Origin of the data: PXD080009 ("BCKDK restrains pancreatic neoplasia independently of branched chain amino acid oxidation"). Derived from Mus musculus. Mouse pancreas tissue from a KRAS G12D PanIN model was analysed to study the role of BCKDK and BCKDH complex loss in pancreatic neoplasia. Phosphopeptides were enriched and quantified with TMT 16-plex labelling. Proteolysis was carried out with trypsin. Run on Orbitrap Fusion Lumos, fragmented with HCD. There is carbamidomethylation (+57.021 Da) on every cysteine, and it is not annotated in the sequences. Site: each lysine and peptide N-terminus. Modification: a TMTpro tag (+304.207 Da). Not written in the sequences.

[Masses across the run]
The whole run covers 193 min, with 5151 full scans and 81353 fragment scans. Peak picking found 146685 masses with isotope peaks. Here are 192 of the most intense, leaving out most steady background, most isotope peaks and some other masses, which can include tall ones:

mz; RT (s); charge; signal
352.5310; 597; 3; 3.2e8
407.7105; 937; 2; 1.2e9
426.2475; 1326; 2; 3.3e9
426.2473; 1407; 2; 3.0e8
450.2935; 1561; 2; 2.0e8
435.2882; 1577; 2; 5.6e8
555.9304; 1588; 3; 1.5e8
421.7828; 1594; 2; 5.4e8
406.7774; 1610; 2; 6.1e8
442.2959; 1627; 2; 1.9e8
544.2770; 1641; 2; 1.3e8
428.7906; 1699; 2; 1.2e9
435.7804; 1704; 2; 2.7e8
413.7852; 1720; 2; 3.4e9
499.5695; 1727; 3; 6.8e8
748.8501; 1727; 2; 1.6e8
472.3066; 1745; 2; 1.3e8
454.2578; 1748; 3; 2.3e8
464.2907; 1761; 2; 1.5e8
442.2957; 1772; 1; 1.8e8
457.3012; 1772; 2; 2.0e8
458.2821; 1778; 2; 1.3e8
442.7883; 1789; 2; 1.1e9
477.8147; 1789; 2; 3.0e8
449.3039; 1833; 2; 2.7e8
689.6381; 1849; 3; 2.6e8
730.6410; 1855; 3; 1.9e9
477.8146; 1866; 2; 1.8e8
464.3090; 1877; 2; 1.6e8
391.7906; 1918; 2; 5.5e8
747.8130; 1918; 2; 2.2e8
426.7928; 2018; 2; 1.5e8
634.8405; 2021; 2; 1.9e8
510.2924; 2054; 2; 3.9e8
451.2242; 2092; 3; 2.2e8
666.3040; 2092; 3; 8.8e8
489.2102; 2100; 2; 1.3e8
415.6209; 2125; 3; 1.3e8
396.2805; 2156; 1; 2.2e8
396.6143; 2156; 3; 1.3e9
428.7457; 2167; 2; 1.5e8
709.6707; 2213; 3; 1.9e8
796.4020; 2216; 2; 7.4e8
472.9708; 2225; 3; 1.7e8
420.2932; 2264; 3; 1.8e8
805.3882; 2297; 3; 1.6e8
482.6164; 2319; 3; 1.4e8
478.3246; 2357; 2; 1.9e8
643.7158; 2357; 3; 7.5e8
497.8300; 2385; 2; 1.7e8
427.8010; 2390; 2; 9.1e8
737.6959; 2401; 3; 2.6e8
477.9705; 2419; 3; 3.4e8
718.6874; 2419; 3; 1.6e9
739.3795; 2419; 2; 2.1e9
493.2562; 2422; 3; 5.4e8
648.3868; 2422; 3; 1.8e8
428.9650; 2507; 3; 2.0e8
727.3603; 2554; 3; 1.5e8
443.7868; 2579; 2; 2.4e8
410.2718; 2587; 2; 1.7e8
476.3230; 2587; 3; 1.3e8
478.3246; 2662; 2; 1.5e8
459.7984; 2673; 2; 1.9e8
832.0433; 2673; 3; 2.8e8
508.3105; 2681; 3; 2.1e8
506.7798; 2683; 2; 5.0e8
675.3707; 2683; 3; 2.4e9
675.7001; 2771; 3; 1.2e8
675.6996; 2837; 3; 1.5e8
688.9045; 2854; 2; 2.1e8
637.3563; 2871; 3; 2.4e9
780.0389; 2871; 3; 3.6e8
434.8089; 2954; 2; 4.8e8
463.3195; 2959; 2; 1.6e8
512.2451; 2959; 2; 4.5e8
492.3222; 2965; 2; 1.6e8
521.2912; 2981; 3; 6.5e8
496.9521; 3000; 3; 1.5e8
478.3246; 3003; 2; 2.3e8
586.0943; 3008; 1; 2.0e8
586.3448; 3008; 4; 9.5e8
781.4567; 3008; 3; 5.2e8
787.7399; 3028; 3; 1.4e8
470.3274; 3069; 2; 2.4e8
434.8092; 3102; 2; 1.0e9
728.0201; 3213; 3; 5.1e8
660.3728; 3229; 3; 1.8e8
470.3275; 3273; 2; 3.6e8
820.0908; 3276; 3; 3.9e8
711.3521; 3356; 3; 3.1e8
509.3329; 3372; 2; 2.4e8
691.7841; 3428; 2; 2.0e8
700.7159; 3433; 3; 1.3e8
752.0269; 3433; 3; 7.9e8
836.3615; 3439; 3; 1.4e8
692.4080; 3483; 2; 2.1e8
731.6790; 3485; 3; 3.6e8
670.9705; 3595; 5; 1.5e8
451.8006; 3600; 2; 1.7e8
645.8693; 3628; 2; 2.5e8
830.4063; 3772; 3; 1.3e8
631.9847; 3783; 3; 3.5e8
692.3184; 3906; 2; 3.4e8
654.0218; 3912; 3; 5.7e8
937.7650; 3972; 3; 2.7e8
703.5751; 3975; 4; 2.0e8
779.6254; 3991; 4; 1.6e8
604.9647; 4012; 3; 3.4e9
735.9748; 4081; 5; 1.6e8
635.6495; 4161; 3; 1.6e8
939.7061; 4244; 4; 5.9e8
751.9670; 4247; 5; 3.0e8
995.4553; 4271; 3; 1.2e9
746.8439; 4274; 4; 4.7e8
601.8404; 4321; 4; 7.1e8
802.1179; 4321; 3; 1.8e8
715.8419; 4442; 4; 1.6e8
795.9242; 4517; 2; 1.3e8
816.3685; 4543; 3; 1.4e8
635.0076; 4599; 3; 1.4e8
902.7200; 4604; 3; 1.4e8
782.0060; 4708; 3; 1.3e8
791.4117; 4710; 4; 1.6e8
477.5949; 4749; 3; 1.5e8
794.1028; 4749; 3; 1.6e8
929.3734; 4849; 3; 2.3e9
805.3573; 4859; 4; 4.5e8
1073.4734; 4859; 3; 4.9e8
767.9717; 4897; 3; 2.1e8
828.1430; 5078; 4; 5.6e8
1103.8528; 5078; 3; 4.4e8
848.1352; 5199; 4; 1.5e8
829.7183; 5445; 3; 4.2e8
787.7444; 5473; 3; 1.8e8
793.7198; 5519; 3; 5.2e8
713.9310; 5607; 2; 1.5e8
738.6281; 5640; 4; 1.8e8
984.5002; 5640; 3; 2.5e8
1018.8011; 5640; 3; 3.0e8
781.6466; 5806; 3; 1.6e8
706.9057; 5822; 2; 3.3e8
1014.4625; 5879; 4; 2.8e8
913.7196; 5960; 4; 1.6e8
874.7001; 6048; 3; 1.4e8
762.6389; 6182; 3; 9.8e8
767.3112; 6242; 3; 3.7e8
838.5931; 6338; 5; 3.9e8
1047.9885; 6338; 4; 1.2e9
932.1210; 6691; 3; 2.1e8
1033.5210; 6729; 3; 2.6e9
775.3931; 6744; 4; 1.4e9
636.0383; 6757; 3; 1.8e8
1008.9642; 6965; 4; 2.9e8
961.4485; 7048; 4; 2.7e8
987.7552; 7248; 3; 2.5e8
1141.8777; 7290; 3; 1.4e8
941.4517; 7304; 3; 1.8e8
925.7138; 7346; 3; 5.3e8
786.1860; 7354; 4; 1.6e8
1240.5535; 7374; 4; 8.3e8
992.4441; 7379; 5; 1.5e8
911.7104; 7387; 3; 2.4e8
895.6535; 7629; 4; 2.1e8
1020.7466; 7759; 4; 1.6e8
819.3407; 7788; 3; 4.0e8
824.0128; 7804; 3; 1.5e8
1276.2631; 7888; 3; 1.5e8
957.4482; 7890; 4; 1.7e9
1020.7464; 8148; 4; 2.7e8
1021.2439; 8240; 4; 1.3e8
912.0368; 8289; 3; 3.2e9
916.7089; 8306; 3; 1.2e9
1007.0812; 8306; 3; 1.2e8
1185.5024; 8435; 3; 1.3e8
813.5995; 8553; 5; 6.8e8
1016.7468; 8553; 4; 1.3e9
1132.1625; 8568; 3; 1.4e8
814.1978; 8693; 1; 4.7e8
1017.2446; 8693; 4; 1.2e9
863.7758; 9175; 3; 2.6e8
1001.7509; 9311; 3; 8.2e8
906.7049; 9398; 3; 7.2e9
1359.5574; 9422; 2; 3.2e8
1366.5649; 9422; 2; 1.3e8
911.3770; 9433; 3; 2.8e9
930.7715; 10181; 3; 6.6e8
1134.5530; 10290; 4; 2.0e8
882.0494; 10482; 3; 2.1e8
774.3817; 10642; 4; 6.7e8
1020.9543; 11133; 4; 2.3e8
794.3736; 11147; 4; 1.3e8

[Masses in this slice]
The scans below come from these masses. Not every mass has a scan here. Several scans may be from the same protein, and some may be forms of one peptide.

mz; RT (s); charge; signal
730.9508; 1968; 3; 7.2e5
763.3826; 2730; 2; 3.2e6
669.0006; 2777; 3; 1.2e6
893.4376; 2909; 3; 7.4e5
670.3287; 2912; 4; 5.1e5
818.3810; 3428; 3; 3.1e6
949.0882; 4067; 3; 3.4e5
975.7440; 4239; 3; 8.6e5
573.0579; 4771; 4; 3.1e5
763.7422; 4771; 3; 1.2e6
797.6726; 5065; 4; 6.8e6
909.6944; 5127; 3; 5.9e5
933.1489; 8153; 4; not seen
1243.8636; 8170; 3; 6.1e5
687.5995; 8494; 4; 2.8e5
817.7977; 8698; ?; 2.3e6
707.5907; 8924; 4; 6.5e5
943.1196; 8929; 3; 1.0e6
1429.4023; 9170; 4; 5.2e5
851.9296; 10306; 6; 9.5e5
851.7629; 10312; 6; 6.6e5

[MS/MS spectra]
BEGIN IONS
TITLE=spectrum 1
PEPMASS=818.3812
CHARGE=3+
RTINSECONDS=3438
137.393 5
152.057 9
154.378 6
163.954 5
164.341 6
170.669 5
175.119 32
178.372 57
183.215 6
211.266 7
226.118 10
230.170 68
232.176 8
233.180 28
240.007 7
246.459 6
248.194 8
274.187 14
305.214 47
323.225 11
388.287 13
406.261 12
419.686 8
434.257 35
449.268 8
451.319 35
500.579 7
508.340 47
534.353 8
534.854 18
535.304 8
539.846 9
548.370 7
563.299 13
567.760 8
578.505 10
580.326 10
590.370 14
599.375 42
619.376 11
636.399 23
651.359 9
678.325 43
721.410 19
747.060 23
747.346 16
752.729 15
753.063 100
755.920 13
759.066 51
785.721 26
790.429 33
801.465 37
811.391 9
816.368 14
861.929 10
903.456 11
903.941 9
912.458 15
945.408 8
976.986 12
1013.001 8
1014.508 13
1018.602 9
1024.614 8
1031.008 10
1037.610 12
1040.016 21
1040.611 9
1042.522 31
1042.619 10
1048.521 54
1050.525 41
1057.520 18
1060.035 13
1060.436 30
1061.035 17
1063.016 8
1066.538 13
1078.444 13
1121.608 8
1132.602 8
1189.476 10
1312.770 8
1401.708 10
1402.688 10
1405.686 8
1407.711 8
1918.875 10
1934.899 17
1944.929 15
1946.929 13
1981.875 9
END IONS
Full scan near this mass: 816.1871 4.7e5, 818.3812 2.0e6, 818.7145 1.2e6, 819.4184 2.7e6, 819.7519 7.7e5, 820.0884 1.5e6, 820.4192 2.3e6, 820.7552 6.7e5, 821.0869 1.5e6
What each peak is:
ion	m/z
y1	451.319
y2	508.340
y3	636.399
y4(2+)	534.854
y5(2+)	599.375
y6	1312.770
y7(2+)	721.410
b1	434.257
b2	563.299
b3	678.325
y3-17	619.376
y5-18(2+)	590.370
y8-98(2+)	755.920
b4-98	747.346
a1	406.261
a2	535.304
parent-98(3+)	785.721
tag ion	305.214
Peptide candidates: {"EEDS(ph)S(ph)EDEKQGK": "99%"}
From: Transcriptional regulator ATRX (Atrx, Q61687)

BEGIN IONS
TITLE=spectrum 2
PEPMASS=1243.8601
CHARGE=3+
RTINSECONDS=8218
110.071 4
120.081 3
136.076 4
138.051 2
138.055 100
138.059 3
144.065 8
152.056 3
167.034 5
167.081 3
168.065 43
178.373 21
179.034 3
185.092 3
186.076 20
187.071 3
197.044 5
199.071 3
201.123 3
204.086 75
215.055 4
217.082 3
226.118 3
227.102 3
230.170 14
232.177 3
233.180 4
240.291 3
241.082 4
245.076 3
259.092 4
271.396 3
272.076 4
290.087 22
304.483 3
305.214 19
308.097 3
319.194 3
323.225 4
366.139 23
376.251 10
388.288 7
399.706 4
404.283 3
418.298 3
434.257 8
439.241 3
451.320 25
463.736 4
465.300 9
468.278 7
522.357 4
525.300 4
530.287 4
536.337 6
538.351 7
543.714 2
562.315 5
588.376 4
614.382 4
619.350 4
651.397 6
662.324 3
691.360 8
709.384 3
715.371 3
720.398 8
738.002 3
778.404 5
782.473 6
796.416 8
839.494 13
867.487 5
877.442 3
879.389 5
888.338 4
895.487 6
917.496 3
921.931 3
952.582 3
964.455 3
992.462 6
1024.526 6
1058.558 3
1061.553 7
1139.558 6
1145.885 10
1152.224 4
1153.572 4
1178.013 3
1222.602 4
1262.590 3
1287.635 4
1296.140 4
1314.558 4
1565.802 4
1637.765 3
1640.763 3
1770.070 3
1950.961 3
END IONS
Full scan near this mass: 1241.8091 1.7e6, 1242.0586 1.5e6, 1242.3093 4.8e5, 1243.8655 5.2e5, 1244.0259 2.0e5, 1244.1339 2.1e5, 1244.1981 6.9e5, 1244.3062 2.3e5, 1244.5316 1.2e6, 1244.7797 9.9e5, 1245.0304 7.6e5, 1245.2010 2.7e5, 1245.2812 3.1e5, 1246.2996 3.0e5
What each peak is:
ion	m/z
y1	451.320
y2	538.351
y4	782.473
y5	839.494
y6	952.582
y11	1565.802
y16(2+)	1061.553
b1	434.257
b2	562.315
b3	691.360
b4	877.442
b5	992.462
y6-17(2+)	468.278
y15-17(2+)	1024.526
y18-98(2+)	1153.572
Imm-F	120.081
tag ion	305.214
Peptide candidates: {"EQEWDS(ph)S(ph)S(ph)DGTERLPEEEEIGPFSK": "85%"}
From: Transcriptional regulator ATRX (Atrx, Q61687)

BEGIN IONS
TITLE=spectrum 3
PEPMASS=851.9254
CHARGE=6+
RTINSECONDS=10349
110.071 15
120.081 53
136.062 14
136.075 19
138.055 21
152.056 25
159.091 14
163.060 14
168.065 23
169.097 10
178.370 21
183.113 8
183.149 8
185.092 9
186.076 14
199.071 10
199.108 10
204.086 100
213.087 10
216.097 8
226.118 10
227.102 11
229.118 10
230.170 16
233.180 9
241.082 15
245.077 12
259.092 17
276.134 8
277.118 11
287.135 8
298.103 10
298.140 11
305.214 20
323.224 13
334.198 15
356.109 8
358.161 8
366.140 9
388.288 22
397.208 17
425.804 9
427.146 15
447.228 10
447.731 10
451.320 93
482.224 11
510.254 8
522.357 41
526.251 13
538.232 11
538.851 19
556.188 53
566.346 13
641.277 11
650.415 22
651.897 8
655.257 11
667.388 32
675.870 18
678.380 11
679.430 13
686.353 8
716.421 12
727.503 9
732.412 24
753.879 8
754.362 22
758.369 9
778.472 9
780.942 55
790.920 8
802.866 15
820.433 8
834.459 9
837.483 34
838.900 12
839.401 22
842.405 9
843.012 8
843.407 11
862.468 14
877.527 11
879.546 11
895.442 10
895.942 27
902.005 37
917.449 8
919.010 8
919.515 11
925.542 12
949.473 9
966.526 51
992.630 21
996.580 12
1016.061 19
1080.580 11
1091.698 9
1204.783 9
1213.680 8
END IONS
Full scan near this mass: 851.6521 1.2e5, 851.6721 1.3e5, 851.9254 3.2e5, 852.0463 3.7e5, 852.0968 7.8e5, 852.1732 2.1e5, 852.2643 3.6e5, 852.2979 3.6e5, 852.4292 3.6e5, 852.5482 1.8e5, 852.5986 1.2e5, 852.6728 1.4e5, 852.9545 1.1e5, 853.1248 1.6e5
What each peak is:
ion	m/z
y1	451.320
y2	522.357
y3	650.415
y4	778.472
y5	925.542
y6	996.580
b2(2+)	425.804
b4(2+)	538.851
b6(2+)	651.897
b7(2+)	716.421
b8(2+)	780.942
b9(2+)	837.483
b10(2+)	902.005
b11(2+)	966.526
b12(2+)	1016.061
b13(2+)	1080.580
int. EEV	358.161
int. DPAL	397.208
Imm-F	120.081
tag ion	305.214
Peptide candidates: {"KLPEPEEEIEEVEVSEEEGEDPALDS(ph)LSQ(deam)AIAFQQAK": "35%", "KLPEPEEEIEEVEVS(ph)EEEGEDPALDSLSQAIAFQQAK at M+1": "20%", "KLPEPEEEIEEVEVSEEEGEDPALDSLS(ph)QAIAFQQAK at M+1": "20%", "KLPEPEEEIEEVEVSEEEGEDPALDS(ph)LSQAIAFQQAK at M+1": "15%"}
From: Zinc finger CCHC-type and RNA-binding motif-containing protein 1 (Zcrb1, Q9CZ96)

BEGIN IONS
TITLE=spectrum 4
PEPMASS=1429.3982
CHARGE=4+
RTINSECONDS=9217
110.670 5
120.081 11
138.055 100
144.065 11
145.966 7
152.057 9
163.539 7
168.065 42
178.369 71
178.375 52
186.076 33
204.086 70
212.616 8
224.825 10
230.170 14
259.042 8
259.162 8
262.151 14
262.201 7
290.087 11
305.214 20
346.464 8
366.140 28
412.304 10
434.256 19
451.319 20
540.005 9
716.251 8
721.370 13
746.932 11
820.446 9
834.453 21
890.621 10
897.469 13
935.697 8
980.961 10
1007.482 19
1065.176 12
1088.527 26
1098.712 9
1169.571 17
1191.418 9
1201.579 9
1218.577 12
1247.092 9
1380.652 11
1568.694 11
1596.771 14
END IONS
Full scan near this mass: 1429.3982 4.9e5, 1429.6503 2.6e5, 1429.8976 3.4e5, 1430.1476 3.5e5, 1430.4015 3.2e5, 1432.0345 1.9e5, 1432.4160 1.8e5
What each peak is: none
Peptide candidates: no peptide assigned

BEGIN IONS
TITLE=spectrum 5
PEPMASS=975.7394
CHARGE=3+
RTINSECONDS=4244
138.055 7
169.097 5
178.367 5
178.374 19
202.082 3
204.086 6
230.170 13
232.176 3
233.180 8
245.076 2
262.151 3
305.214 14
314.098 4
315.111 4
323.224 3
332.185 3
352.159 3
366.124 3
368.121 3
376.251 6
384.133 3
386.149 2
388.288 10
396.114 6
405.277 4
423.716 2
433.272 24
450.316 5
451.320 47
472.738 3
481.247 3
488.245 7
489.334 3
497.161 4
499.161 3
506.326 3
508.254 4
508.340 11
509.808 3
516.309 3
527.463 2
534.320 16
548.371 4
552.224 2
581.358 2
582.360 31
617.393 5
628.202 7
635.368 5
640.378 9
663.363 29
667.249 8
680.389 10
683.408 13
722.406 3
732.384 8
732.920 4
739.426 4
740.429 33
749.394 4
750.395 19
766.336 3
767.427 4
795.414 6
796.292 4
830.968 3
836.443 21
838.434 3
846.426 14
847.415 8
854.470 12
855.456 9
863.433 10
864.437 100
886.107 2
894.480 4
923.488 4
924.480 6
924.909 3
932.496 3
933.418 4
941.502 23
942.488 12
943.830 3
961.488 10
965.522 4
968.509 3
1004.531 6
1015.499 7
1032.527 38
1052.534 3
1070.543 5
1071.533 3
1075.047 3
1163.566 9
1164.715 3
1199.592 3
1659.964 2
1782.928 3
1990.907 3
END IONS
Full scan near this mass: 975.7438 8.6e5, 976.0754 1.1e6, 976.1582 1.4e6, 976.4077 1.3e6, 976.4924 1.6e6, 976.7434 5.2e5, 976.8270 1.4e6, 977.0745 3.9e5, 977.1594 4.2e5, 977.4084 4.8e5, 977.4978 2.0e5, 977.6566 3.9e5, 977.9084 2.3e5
What each peak is:
ion	m/z
y1	451.320
y2	582.360
y3	683.408
y4	740.429
y5	854.470
y6	941.502
y7	1070.543
y8	1199.592
b1	433.272
b2	534.320
b3	663.363
b4	750.395
b5	864.437
b6	961.488
b7	1032.527
b8	1163.566
y6-18	923.488
y6-17	924.480
y7-18	1052.534
b2-18	516.309
b4-18	732.384
b5-18	846.426
b5-17	847.415
b7-17	1015.499
a1	405.277
a2	506.326
a3	635.368
a5	836.443
a7	1004.531
int. PA	169.097
int. SN	202.082
int. DE	245.076
tag ion	305.214
Peptide candidates: {"QTESNPAMS(ph)NS(ph)DEESNGTMK": "99%"}
From: Transcriptional regulator ATRX (Atrx, Q61687)

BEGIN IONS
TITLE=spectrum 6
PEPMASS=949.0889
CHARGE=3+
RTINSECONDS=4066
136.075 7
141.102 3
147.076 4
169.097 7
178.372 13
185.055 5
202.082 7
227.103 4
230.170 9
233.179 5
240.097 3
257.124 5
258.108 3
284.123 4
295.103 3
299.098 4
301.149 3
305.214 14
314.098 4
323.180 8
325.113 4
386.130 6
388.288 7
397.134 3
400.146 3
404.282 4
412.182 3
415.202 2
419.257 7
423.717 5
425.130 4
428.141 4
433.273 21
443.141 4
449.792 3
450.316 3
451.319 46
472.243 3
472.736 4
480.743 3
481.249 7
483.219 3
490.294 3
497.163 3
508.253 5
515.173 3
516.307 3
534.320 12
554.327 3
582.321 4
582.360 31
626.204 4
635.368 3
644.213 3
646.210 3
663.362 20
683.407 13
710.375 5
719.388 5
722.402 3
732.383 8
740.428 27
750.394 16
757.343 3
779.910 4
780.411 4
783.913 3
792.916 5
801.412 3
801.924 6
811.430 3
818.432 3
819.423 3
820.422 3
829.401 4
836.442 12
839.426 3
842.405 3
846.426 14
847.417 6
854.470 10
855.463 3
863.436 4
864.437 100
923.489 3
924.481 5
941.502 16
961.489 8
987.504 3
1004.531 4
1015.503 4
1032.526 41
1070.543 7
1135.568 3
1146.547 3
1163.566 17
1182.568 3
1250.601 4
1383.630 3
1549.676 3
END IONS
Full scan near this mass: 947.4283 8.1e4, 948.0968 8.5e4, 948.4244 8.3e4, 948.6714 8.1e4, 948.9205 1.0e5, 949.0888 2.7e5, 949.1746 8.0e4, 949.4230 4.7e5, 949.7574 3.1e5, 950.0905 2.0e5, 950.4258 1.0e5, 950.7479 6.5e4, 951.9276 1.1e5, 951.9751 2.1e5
Compared with scan 5, the neutral mass is about 79.95 Da lighter. Shared peaks include scan 5's b8, y1, y2, y3, y4, y5, y6 and y7.
What each peak is:
ion	m/z
y1	451.319
y2	582.360
y3	683.407
y4	740.428
y5	854.470
y6	941.502
y7	1070.543
b1	433.273
b2	534.320
b3	663.362
b4	750.394
b5	864.437
b6	961.489
b7	1032.526
b8	1163.566
b9	1250.601
y6-18	923.489
y6-17	924.481
y8-17	1182.568
y10-98	1383.630
b2-18	516.307
b4-18	732.383
b5-18	846.426
b5-17	847.417
b7-17	1015.503
b8-17	1146.547
a3	635.368
a4	722.402
a5	836.442
a7	1004.531
a8	1135.568
int. PA-28	141.102
int. PA	169.097
int. SN	202.082
tag ion	305.214
Peptide candidates: {"QTESNPAMSNS(ph)DEESNGTMK": "95%"}
From: Transcriptional regulator ATRX (Atrx, Q61687)

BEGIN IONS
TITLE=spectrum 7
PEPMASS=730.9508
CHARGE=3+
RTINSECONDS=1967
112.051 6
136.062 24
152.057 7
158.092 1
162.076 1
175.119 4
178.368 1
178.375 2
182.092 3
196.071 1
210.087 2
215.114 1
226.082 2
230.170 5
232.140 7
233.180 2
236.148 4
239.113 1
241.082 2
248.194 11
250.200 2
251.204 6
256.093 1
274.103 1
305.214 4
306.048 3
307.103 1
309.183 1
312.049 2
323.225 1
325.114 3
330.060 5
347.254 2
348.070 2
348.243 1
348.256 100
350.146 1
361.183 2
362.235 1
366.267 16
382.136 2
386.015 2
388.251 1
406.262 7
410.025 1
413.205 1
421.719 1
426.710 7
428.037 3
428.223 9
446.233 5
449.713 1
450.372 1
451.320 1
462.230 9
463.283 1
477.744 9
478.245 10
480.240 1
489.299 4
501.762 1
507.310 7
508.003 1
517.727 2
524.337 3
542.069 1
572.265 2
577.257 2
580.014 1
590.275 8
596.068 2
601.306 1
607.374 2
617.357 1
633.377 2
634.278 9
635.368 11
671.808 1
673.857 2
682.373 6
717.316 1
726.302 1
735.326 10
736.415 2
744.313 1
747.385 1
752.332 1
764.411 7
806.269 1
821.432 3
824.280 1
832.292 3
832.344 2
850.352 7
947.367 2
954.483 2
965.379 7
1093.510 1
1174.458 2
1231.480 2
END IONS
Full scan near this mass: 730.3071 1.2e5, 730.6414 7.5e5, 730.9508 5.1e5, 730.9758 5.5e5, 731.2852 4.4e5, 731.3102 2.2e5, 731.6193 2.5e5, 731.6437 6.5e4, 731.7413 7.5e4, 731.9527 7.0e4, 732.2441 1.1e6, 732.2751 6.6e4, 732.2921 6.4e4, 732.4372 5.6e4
What each peak is:
ion	m/z
y1	175.119
y2	232.140
y3	361.183
y4	462.230
y5	577.257
y6	634.278
y7	735.326
y8	850.352
y9	965.379
b1	406.262
b2	507.310
b3	635.368
b4	764.411
b5	821.432
y1-17	158.092
y2-17	215.114
y7-18	717.316
y8-18	832.344
y9-18	947.367
b2-18	489.299
b3-18	617.357
b4-17	747.385
a3	607.374
a4	736.415
int. DTG-18	256.093
int. DTG	274.103
tag ion	305.214
Peptide candidates: {"TTQEGS(ph)S(ph)ADDTGDTEGR": "99%"}
From: Transcriptional regulator ATRX (Atrx, Q61687)

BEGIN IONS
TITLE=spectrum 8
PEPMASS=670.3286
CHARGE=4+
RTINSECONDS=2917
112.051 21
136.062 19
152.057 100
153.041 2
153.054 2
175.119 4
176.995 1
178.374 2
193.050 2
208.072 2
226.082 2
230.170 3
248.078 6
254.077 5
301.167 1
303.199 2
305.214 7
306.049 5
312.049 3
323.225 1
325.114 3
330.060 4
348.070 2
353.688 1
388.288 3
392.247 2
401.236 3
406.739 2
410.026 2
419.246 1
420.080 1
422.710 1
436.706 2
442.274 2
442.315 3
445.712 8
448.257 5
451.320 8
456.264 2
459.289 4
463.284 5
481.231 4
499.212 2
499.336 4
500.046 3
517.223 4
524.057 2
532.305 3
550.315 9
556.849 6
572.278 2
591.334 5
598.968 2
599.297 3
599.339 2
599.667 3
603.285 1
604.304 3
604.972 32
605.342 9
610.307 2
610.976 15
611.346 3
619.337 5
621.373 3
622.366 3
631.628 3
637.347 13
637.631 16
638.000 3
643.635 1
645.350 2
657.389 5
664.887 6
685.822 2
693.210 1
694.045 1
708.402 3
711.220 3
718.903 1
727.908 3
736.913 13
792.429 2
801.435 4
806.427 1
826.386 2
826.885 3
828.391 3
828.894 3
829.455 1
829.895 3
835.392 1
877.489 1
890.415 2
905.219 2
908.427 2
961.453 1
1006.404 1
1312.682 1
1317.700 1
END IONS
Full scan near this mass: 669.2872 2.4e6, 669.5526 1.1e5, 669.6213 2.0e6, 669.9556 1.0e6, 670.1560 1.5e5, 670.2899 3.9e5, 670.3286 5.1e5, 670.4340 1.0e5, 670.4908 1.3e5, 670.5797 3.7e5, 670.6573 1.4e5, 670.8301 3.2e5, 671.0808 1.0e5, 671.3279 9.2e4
What each peak is:
ion	m/z
y1	451.320
y2(2+)	442.315
y3(2+)	499.336
y4(2+)	556.849
y5(2+)	621.373
y6(2+)	664.887
y7(2+)	708.402
y8(2+)	736.913
y9(2+)	801.435
b1	392.247
b2	463.284
b3	550.315
b4	637.347
b7	1006.404
y8-18(2+)	727.908
y9-18(2+)	792.429
b3-18	532.305
b4-18	619.337
b7-98	908.427
tag ion	305.214
Peptide candidates: {"SASSS(ph)SDAEGSSEDNKK": "60%", "SASSSS(ph)DAEGSSEDNKK": "25%", "SASS(ph)SSDAEGSSEDNKK": "10%"}
From: Transcriptional regulator ATRX (Atrx, Q61687)

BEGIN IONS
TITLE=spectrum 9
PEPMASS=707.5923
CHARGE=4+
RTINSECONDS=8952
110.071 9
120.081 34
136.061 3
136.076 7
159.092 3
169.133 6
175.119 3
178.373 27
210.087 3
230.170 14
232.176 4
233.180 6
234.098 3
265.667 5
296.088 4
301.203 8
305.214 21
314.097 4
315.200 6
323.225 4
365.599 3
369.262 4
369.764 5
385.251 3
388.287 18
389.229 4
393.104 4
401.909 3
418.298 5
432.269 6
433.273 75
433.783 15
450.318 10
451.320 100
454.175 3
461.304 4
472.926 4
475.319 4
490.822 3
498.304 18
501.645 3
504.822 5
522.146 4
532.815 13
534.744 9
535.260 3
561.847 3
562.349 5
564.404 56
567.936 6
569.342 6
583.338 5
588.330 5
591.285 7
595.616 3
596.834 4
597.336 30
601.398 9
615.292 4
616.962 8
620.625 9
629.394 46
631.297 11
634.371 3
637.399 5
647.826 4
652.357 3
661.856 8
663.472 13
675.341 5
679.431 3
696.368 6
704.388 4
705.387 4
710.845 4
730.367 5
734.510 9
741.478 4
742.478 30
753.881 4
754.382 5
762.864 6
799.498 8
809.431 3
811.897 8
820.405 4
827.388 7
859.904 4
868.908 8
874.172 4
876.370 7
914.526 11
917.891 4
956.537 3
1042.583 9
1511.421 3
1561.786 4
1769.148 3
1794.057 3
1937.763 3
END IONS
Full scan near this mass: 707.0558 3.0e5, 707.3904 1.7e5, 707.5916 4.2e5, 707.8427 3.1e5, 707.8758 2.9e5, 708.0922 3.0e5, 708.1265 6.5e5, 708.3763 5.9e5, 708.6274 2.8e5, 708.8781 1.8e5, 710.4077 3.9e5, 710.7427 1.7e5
What each peak is:
ion	m/z
y1	451.320
y2	564.404
y3	663.472
y4	734.510
b1	433.273
b3	629.394
b4	742.478
b5	799.498
b6	914.526
b7	1042.583
a3	601.398
tag ion	305.214
Peptide candidates: {"QPVIGDQNS(ph)DS(ph)DEMLAVLK": "99%"}
From: Transcriptional regulator ATRX (Atrx, Q61687)

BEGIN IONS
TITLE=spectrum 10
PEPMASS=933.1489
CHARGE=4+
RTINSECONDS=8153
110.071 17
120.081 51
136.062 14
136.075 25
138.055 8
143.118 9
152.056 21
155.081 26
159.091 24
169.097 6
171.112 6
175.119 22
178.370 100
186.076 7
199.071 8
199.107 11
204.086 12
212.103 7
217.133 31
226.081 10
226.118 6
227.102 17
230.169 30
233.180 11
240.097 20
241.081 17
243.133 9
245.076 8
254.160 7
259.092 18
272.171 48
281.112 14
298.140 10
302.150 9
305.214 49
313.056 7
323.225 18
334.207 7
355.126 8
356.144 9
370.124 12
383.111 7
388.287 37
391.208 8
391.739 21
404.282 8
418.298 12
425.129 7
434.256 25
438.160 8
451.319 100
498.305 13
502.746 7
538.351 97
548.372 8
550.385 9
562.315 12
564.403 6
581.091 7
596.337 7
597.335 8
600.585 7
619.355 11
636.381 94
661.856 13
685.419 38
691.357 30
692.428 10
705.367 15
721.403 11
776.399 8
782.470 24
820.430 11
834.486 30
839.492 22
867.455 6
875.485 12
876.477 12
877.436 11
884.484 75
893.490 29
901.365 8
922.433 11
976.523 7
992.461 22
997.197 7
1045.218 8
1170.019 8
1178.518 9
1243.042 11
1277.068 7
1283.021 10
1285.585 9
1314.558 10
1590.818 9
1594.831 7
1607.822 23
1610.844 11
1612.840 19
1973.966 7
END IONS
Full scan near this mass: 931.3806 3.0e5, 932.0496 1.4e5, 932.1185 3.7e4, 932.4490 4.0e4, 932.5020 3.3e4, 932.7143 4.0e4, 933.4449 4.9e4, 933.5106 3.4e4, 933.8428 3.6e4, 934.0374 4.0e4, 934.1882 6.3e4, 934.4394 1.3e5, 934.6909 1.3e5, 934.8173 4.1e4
What each peak is:
ion	m/z
y1	451.319
y2	538.351
y3	685.419
y4	782.470
y4(2+)	391.739
y5	839.492
b1	434.256
b2	562.315
b3	691.357
b4	877.436
b5	992.461
y3-18(2+)	334.207
y19-18(2+)	1277.068
int. GPF	302.150
int. PEE	356.144
Imm-F	120.081
Imm-W	159.091
tag ion	305.214
Peptide candidates: {"EQEWDS(ph)S(ph)S(ph)DGTERLPEEEEIGPFSK": "35%", "EQEWDSS(ph)S(ph)DGT(ph)ERLPEEEEIGPFSK": "20%", "EQEWDS(ph)S(ph)SDGT(ph)ERLPEEEEIGPFSK": "15%", "EQEWDS(ph)SS(ph)DGT(ph)ERLPEEEEIGPFSK": "15%"}
From: Transcriptional regulator ATRX (Atrx, Q61687), if the peptide is right

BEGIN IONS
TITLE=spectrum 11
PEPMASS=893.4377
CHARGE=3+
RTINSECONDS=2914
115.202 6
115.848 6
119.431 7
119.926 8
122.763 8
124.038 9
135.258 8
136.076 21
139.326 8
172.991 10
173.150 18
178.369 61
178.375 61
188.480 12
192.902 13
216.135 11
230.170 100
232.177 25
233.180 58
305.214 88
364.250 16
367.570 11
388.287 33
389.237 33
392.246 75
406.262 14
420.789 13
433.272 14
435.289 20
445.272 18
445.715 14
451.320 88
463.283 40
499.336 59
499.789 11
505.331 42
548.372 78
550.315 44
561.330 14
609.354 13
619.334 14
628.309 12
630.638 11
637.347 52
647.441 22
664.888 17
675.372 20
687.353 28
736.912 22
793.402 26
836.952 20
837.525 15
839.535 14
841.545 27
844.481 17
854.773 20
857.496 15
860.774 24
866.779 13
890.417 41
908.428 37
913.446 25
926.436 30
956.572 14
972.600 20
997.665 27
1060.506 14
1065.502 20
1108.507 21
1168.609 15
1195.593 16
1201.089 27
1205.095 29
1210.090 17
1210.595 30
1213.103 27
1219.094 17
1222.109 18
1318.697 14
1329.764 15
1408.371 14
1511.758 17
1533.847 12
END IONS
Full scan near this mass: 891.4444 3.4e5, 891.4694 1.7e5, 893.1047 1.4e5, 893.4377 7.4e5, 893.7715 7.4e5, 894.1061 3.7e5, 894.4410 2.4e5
What each peak is:
ion	m/z
y1	451.320
y3	997.665
y3(2+)	499.336
y6(2+)	664.888
y8(2+)	736.912
y10(2+)	836.952
y15(2+)	1108.507
b1	392.246
b2	463.283
b3	550.315
b4	637.347
b2-18	445.272
b4-18	619.334
b6-98	793.402
b7-98	908.428
b16-98(2+)	1065.502
a1	364.250
a2	435.289
a4	609.354
parent-98(3+)	860.774
tag ion	305.214
Peptide candidates: {"SASSSS(ph)DAEGSSEDNKK": "65%", "SASSS(ph)SDAEGSSEDNKK": "30%"}
From: Transcriptional regulator ATRX (Atrx, Q61687)

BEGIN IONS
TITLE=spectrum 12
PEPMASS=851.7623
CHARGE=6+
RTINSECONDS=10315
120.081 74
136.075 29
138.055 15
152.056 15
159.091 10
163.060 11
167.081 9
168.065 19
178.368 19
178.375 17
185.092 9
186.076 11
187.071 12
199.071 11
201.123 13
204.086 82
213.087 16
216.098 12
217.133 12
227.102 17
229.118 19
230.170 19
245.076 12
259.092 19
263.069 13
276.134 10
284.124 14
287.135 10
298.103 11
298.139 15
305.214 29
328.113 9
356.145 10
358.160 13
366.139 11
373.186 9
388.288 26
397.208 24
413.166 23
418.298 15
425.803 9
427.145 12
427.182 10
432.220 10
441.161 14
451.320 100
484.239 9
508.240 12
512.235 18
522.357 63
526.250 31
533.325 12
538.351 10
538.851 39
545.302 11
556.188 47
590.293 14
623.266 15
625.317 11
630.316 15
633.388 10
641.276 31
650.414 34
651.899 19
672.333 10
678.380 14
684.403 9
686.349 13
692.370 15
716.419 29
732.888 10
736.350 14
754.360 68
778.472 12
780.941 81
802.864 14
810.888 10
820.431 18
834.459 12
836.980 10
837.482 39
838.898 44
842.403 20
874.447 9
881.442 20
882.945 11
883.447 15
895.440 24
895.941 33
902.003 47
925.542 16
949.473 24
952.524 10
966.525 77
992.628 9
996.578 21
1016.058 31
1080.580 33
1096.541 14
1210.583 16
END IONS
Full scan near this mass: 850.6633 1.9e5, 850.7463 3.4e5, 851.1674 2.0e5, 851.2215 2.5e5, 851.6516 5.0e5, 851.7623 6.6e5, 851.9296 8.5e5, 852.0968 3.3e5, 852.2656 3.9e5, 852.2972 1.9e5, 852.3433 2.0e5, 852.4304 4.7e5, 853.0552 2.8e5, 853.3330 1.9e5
What each peak is:
ion	m/z
y1	451.320
y2	522.357
y3	650.414
y4	778.472
y5	925.542
y6	996.578
b2(2+)	425.803
b4(2+)	538.851
b6(2+)	651.899
b7(2+)	716.419
b8(2+)	780.941
b9(2+)	837.482
b10(2+)	902.003
b11(2+)	966.525
b12(2+)	1016.058
b13(2+)	1080.580
y3-17	633.388
int. DPA	284.124
int. EPE	356.145
int. EEV	358.160
int. DPAL	397.208
int. EDPA	413.166
int. PALDS	484.239
Imm-F	120.081
tag ion	305.214
Peptide candidates: {"KLPEPEEEIEEVEVSEEEGEDPALDSLS(ph)QAIAFQQAK": "35%", "KLPEPEEEIEEVEVS(ph)EEEGEDPALDSLSQAIAFQQAK": "30%", "KLPEPEEEIEEVEVSEEEGEDPALDS(ph)LSQAIAFQQAK": "25%"}
From: Zinc finger CCHC-type and RNA-binding motif-containing protein 1 (Zcrb1, Q9CZ96)

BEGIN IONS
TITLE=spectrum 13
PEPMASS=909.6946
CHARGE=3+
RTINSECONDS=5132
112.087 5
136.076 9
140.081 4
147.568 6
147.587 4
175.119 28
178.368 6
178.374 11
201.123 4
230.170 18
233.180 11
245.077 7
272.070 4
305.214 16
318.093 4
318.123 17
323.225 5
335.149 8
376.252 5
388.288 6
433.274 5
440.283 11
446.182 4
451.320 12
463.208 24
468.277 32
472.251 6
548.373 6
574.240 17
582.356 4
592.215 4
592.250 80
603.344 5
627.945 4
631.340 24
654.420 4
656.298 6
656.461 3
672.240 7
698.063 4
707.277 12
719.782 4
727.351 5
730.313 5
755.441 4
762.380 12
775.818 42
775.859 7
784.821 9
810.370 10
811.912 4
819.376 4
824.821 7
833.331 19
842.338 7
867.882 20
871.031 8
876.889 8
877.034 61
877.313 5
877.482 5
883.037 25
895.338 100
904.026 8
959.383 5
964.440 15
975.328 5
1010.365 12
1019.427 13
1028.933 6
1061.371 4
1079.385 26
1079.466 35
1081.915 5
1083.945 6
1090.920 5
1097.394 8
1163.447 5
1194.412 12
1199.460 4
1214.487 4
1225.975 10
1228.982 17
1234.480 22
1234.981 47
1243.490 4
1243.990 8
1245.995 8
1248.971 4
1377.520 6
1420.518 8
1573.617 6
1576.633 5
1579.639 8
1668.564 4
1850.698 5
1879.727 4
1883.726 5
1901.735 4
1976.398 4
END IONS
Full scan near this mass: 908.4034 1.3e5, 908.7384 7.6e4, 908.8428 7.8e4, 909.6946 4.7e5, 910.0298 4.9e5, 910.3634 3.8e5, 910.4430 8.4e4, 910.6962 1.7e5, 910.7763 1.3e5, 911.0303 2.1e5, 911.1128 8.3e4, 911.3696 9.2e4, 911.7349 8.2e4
What each peak is:
ion	m/z
y1	175.119
y2	335.149
y3	463.208
y4	592.250
y5	707.277
y7	895.338
y8	1010.365
b1	468.277
b2	631.340
b3	762.380
b5	964.440
b6	1079.466
b10(2+)	775.859
y2-17	318.123
y3-17	446.182
y4-18	574.240
y9-98	1079.385
y10-98	1194.412
y13-98(2+)	775.818
y14-98(2+)	833.331
b11-98(2+)	810.370
b12-98(2+)	867.882
b15-98(2+)	1019.427
b16-98(2+)	1083.945
a1	440.283
a2	603.344
parent-98(3+)	877.034
parent-17(3+)	904.026
int. IS	201.123
int. DE	245.077
int. SDD	318.093
int. DISR	472.251
Imm-R-17	112.087
Imm-Y	136.076
tag ion	305.214
Peptide candidates: {"YYMSDDISRDS(ph)DGMDEQCR": "95%", "YYMSDDIS(ph)RDSDGMDEQCR": "5%"}
From: Transcriptional regulator ATRX (Atrx, Q61687)

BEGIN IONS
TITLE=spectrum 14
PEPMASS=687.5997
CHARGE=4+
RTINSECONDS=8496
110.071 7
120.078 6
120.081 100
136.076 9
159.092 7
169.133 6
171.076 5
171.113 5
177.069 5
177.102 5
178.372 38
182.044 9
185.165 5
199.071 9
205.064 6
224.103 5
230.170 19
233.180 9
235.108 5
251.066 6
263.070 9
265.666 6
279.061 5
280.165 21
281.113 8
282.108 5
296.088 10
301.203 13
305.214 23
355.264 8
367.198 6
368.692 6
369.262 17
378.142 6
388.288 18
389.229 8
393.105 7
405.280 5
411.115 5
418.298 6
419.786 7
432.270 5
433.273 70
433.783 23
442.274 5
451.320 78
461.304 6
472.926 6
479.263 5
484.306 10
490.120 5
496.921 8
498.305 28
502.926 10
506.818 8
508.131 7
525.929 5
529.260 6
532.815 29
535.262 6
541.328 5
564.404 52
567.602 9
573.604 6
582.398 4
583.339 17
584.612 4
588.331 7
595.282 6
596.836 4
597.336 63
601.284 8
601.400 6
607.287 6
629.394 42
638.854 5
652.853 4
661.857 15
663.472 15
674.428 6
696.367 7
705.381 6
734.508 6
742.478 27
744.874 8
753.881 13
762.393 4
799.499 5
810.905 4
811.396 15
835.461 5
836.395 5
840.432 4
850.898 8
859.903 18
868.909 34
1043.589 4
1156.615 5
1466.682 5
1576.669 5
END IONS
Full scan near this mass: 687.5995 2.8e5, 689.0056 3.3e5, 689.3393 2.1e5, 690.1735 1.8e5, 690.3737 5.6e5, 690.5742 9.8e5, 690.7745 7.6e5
Against scan 9, this peptide measures about 79.97 Da lighter. Recurring here: scan 9's b1, b3, b4, b5, y1, y2, y3 and y4.
What each peak is:
ion	m/z
y1	451.320
y2	564.404
y3	663.472
y4	734.508
b1	433.273
b3	629.394
b4	742.478
b5	799.499
a1	405.280
a3	601.400
tag ion	305.214
Peptide candidates: {"QPVIGDQNSDS(ph)DEMLAVLK": "55%", "QPVIGDQNS(ph)DSDEMLAVLK": "45%"}
From: Transcriptional regulator ATRX (Atrx, Q61687)

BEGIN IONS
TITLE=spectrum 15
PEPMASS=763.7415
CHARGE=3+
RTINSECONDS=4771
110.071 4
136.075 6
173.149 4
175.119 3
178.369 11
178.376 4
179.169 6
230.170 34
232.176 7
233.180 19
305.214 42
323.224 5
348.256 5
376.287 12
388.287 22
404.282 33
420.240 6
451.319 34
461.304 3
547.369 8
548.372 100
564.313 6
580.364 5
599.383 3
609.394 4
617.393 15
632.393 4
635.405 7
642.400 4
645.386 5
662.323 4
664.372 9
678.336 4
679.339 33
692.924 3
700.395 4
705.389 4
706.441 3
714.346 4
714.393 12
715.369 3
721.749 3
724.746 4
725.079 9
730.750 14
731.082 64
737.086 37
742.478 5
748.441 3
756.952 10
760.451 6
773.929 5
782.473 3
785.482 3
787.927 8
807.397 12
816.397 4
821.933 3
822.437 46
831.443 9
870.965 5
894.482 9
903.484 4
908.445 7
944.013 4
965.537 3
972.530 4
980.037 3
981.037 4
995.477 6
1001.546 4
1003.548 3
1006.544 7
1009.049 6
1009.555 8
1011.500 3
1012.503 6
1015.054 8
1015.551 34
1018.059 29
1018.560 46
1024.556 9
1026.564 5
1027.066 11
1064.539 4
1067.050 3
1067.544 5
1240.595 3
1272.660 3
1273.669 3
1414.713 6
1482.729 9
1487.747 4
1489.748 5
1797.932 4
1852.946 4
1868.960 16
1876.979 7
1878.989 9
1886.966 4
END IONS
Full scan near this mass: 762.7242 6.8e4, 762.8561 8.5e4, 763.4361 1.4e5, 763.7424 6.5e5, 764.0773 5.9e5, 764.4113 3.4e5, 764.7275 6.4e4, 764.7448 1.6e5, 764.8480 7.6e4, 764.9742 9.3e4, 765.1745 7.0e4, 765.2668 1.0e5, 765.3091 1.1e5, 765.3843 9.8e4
What each peak is:
ion	m/z
y1	451.319
y2	548.372
y3	715.369
b1	404.282
b2	564.313
b3	679.339
b4	807.397
b5	908.445
b6	995.477
b7(2+)	714.393
b8(2+)	787.927
y3-98	617.393
y6-98(2+)	642.400
y7-98(2+)	692.924
y8-98(2+)	756.952
y10-98(2+)	894.482
b7-18(2+)	705.389
b9-98(2+)	822.437
b10-98(2+)	870.965
a1	376.287
parent-98(3+)	731.082
tag ion	305.214
Peptide candidates: {"VCDQTSKFS(ph)PK": "98%"}
From: Transcriptional regulator ATRX (Atrx, Q61687)

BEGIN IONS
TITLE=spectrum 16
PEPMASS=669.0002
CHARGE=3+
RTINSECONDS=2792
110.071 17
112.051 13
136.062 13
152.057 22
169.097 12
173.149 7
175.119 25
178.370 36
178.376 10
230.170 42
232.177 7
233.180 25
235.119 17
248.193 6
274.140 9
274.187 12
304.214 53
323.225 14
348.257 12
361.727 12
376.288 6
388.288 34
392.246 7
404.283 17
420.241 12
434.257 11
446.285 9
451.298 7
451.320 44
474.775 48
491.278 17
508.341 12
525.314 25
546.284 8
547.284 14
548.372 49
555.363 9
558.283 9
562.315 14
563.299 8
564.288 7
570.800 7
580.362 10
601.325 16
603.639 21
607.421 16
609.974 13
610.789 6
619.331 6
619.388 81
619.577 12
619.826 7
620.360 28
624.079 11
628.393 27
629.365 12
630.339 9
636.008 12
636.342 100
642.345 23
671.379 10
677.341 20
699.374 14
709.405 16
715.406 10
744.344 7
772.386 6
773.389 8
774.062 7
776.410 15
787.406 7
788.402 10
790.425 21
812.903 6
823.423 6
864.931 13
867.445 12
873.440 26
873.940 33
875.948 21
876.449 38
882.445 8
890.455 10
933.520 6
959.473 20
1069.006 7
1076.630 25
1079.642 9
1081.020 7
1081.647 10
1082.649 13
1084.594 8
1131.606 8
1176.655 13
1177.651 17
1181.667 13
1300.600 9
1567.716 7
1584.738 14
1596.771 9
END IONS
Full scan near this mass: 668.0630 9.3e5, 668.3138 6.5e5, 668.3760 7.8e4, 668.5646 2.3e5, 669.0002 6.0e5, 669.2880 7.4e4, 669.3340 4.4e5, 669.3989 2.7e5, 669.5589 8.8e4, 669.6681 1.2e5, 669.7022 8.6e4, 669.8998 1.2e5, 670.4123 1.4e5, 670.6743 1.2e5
What each peak is:
ion	m/z
y1	175.119
y2	607.421
y2(2+)	304.214
y3(2+)	361.727
y5(2+)	474.775
b1	434.257
b2	563.299
b3	677.341
b4	776.410
b5	890.455
y7-98	1131.606
b6-98	959.473
b9-98	1300.600
parent-98(3+)	636.342
Peptide candidates: {"EENVNS(ph)PEDKR": "99%"}
From: Transcriptional regulator ATRX (Atrx, Q61687)

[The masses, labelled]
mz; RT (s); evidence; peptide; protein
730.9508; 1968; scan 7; TTQEGS(ph)S(ph)ADDTGDTEGR; Atrx
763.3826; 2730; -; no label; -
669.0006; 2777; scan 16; EENVNS(ph)PEDKR; Atrx
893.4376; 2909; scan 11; SASSSS(ph)DAEGSSEDNKK (site uncertain); Atrx
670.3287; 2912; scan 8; SASSS(ph)SDAEGSSEDNKK (site uncertain); Atrx
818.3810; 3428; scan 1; EEDS(ph)S(ph)EDEKQGK; Atrx
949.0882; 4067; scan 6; QTESNPAMSNS(ph)DEESNGTMK; Atrx
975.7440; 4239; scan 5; QTESNPAMS(ph)NS(ph)DEESNGTMK; Atrx
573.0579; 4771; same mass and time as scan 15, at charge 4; VCDQTSKFS(ph)PK; Atrx
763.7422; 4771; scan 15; VCDQTSKFS(ph)PK; Atrx
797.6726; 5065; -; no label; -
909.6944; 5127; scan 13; YYMSDDISRDS(ph)DGMDEQCR (site uncertain); Atrx
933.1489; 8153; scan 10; EQEWDS(ph)S(ph)S(ph)DGTERLPEEEEIGPFSK (only a guess); Atrx, if the peptide is right
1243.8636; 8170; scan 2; EQEWDS(ph)S(ph)S(ph)DGTERLPEEEEIGPFSK; Atrx
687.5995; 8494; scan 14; QPVIGDQNSDS(ph)DEMLAVLK (site uncertain); Atrx
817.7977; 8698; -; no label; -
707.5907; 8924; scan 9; QPVIGDQNS(ph)DS(ph)DEMLAVLK; Atrx
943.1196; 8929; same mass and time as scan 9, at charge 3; QPVIGDQNS(ph)DS(ph)DEMLAVLK; Atrx
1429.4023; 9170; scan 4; no label; -
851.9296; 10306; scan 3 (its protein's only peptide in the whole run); KLPEPEEEIEEVEVSEEEGEDPALDS(ph)LSQ(deam)AIAFQQAK (modification uncertain); Zcrb1 (rests on one peptide)
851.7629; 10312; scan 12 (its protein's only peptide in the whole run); KLPEPEEEIEEVEVSEEEGEDPALDSLS(ph)QAIAFQQAK (site uncertain); Zcrb1 (rests on one peptide)

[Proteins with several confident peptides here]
- Scans 1, 2, 5, 6, 7, 8, 9, 11, 13, 14, 15 and 16: 9 peptides of Transcriptional regulator ATRX (Atrx, Q61687). These scans cover residues 202-220, 307-317, 655-674, 709-727, 825-836, 849-865, 907-917, 986-1010 and 1130-1146 of its 2476 residues. Scan 10 may belong here too.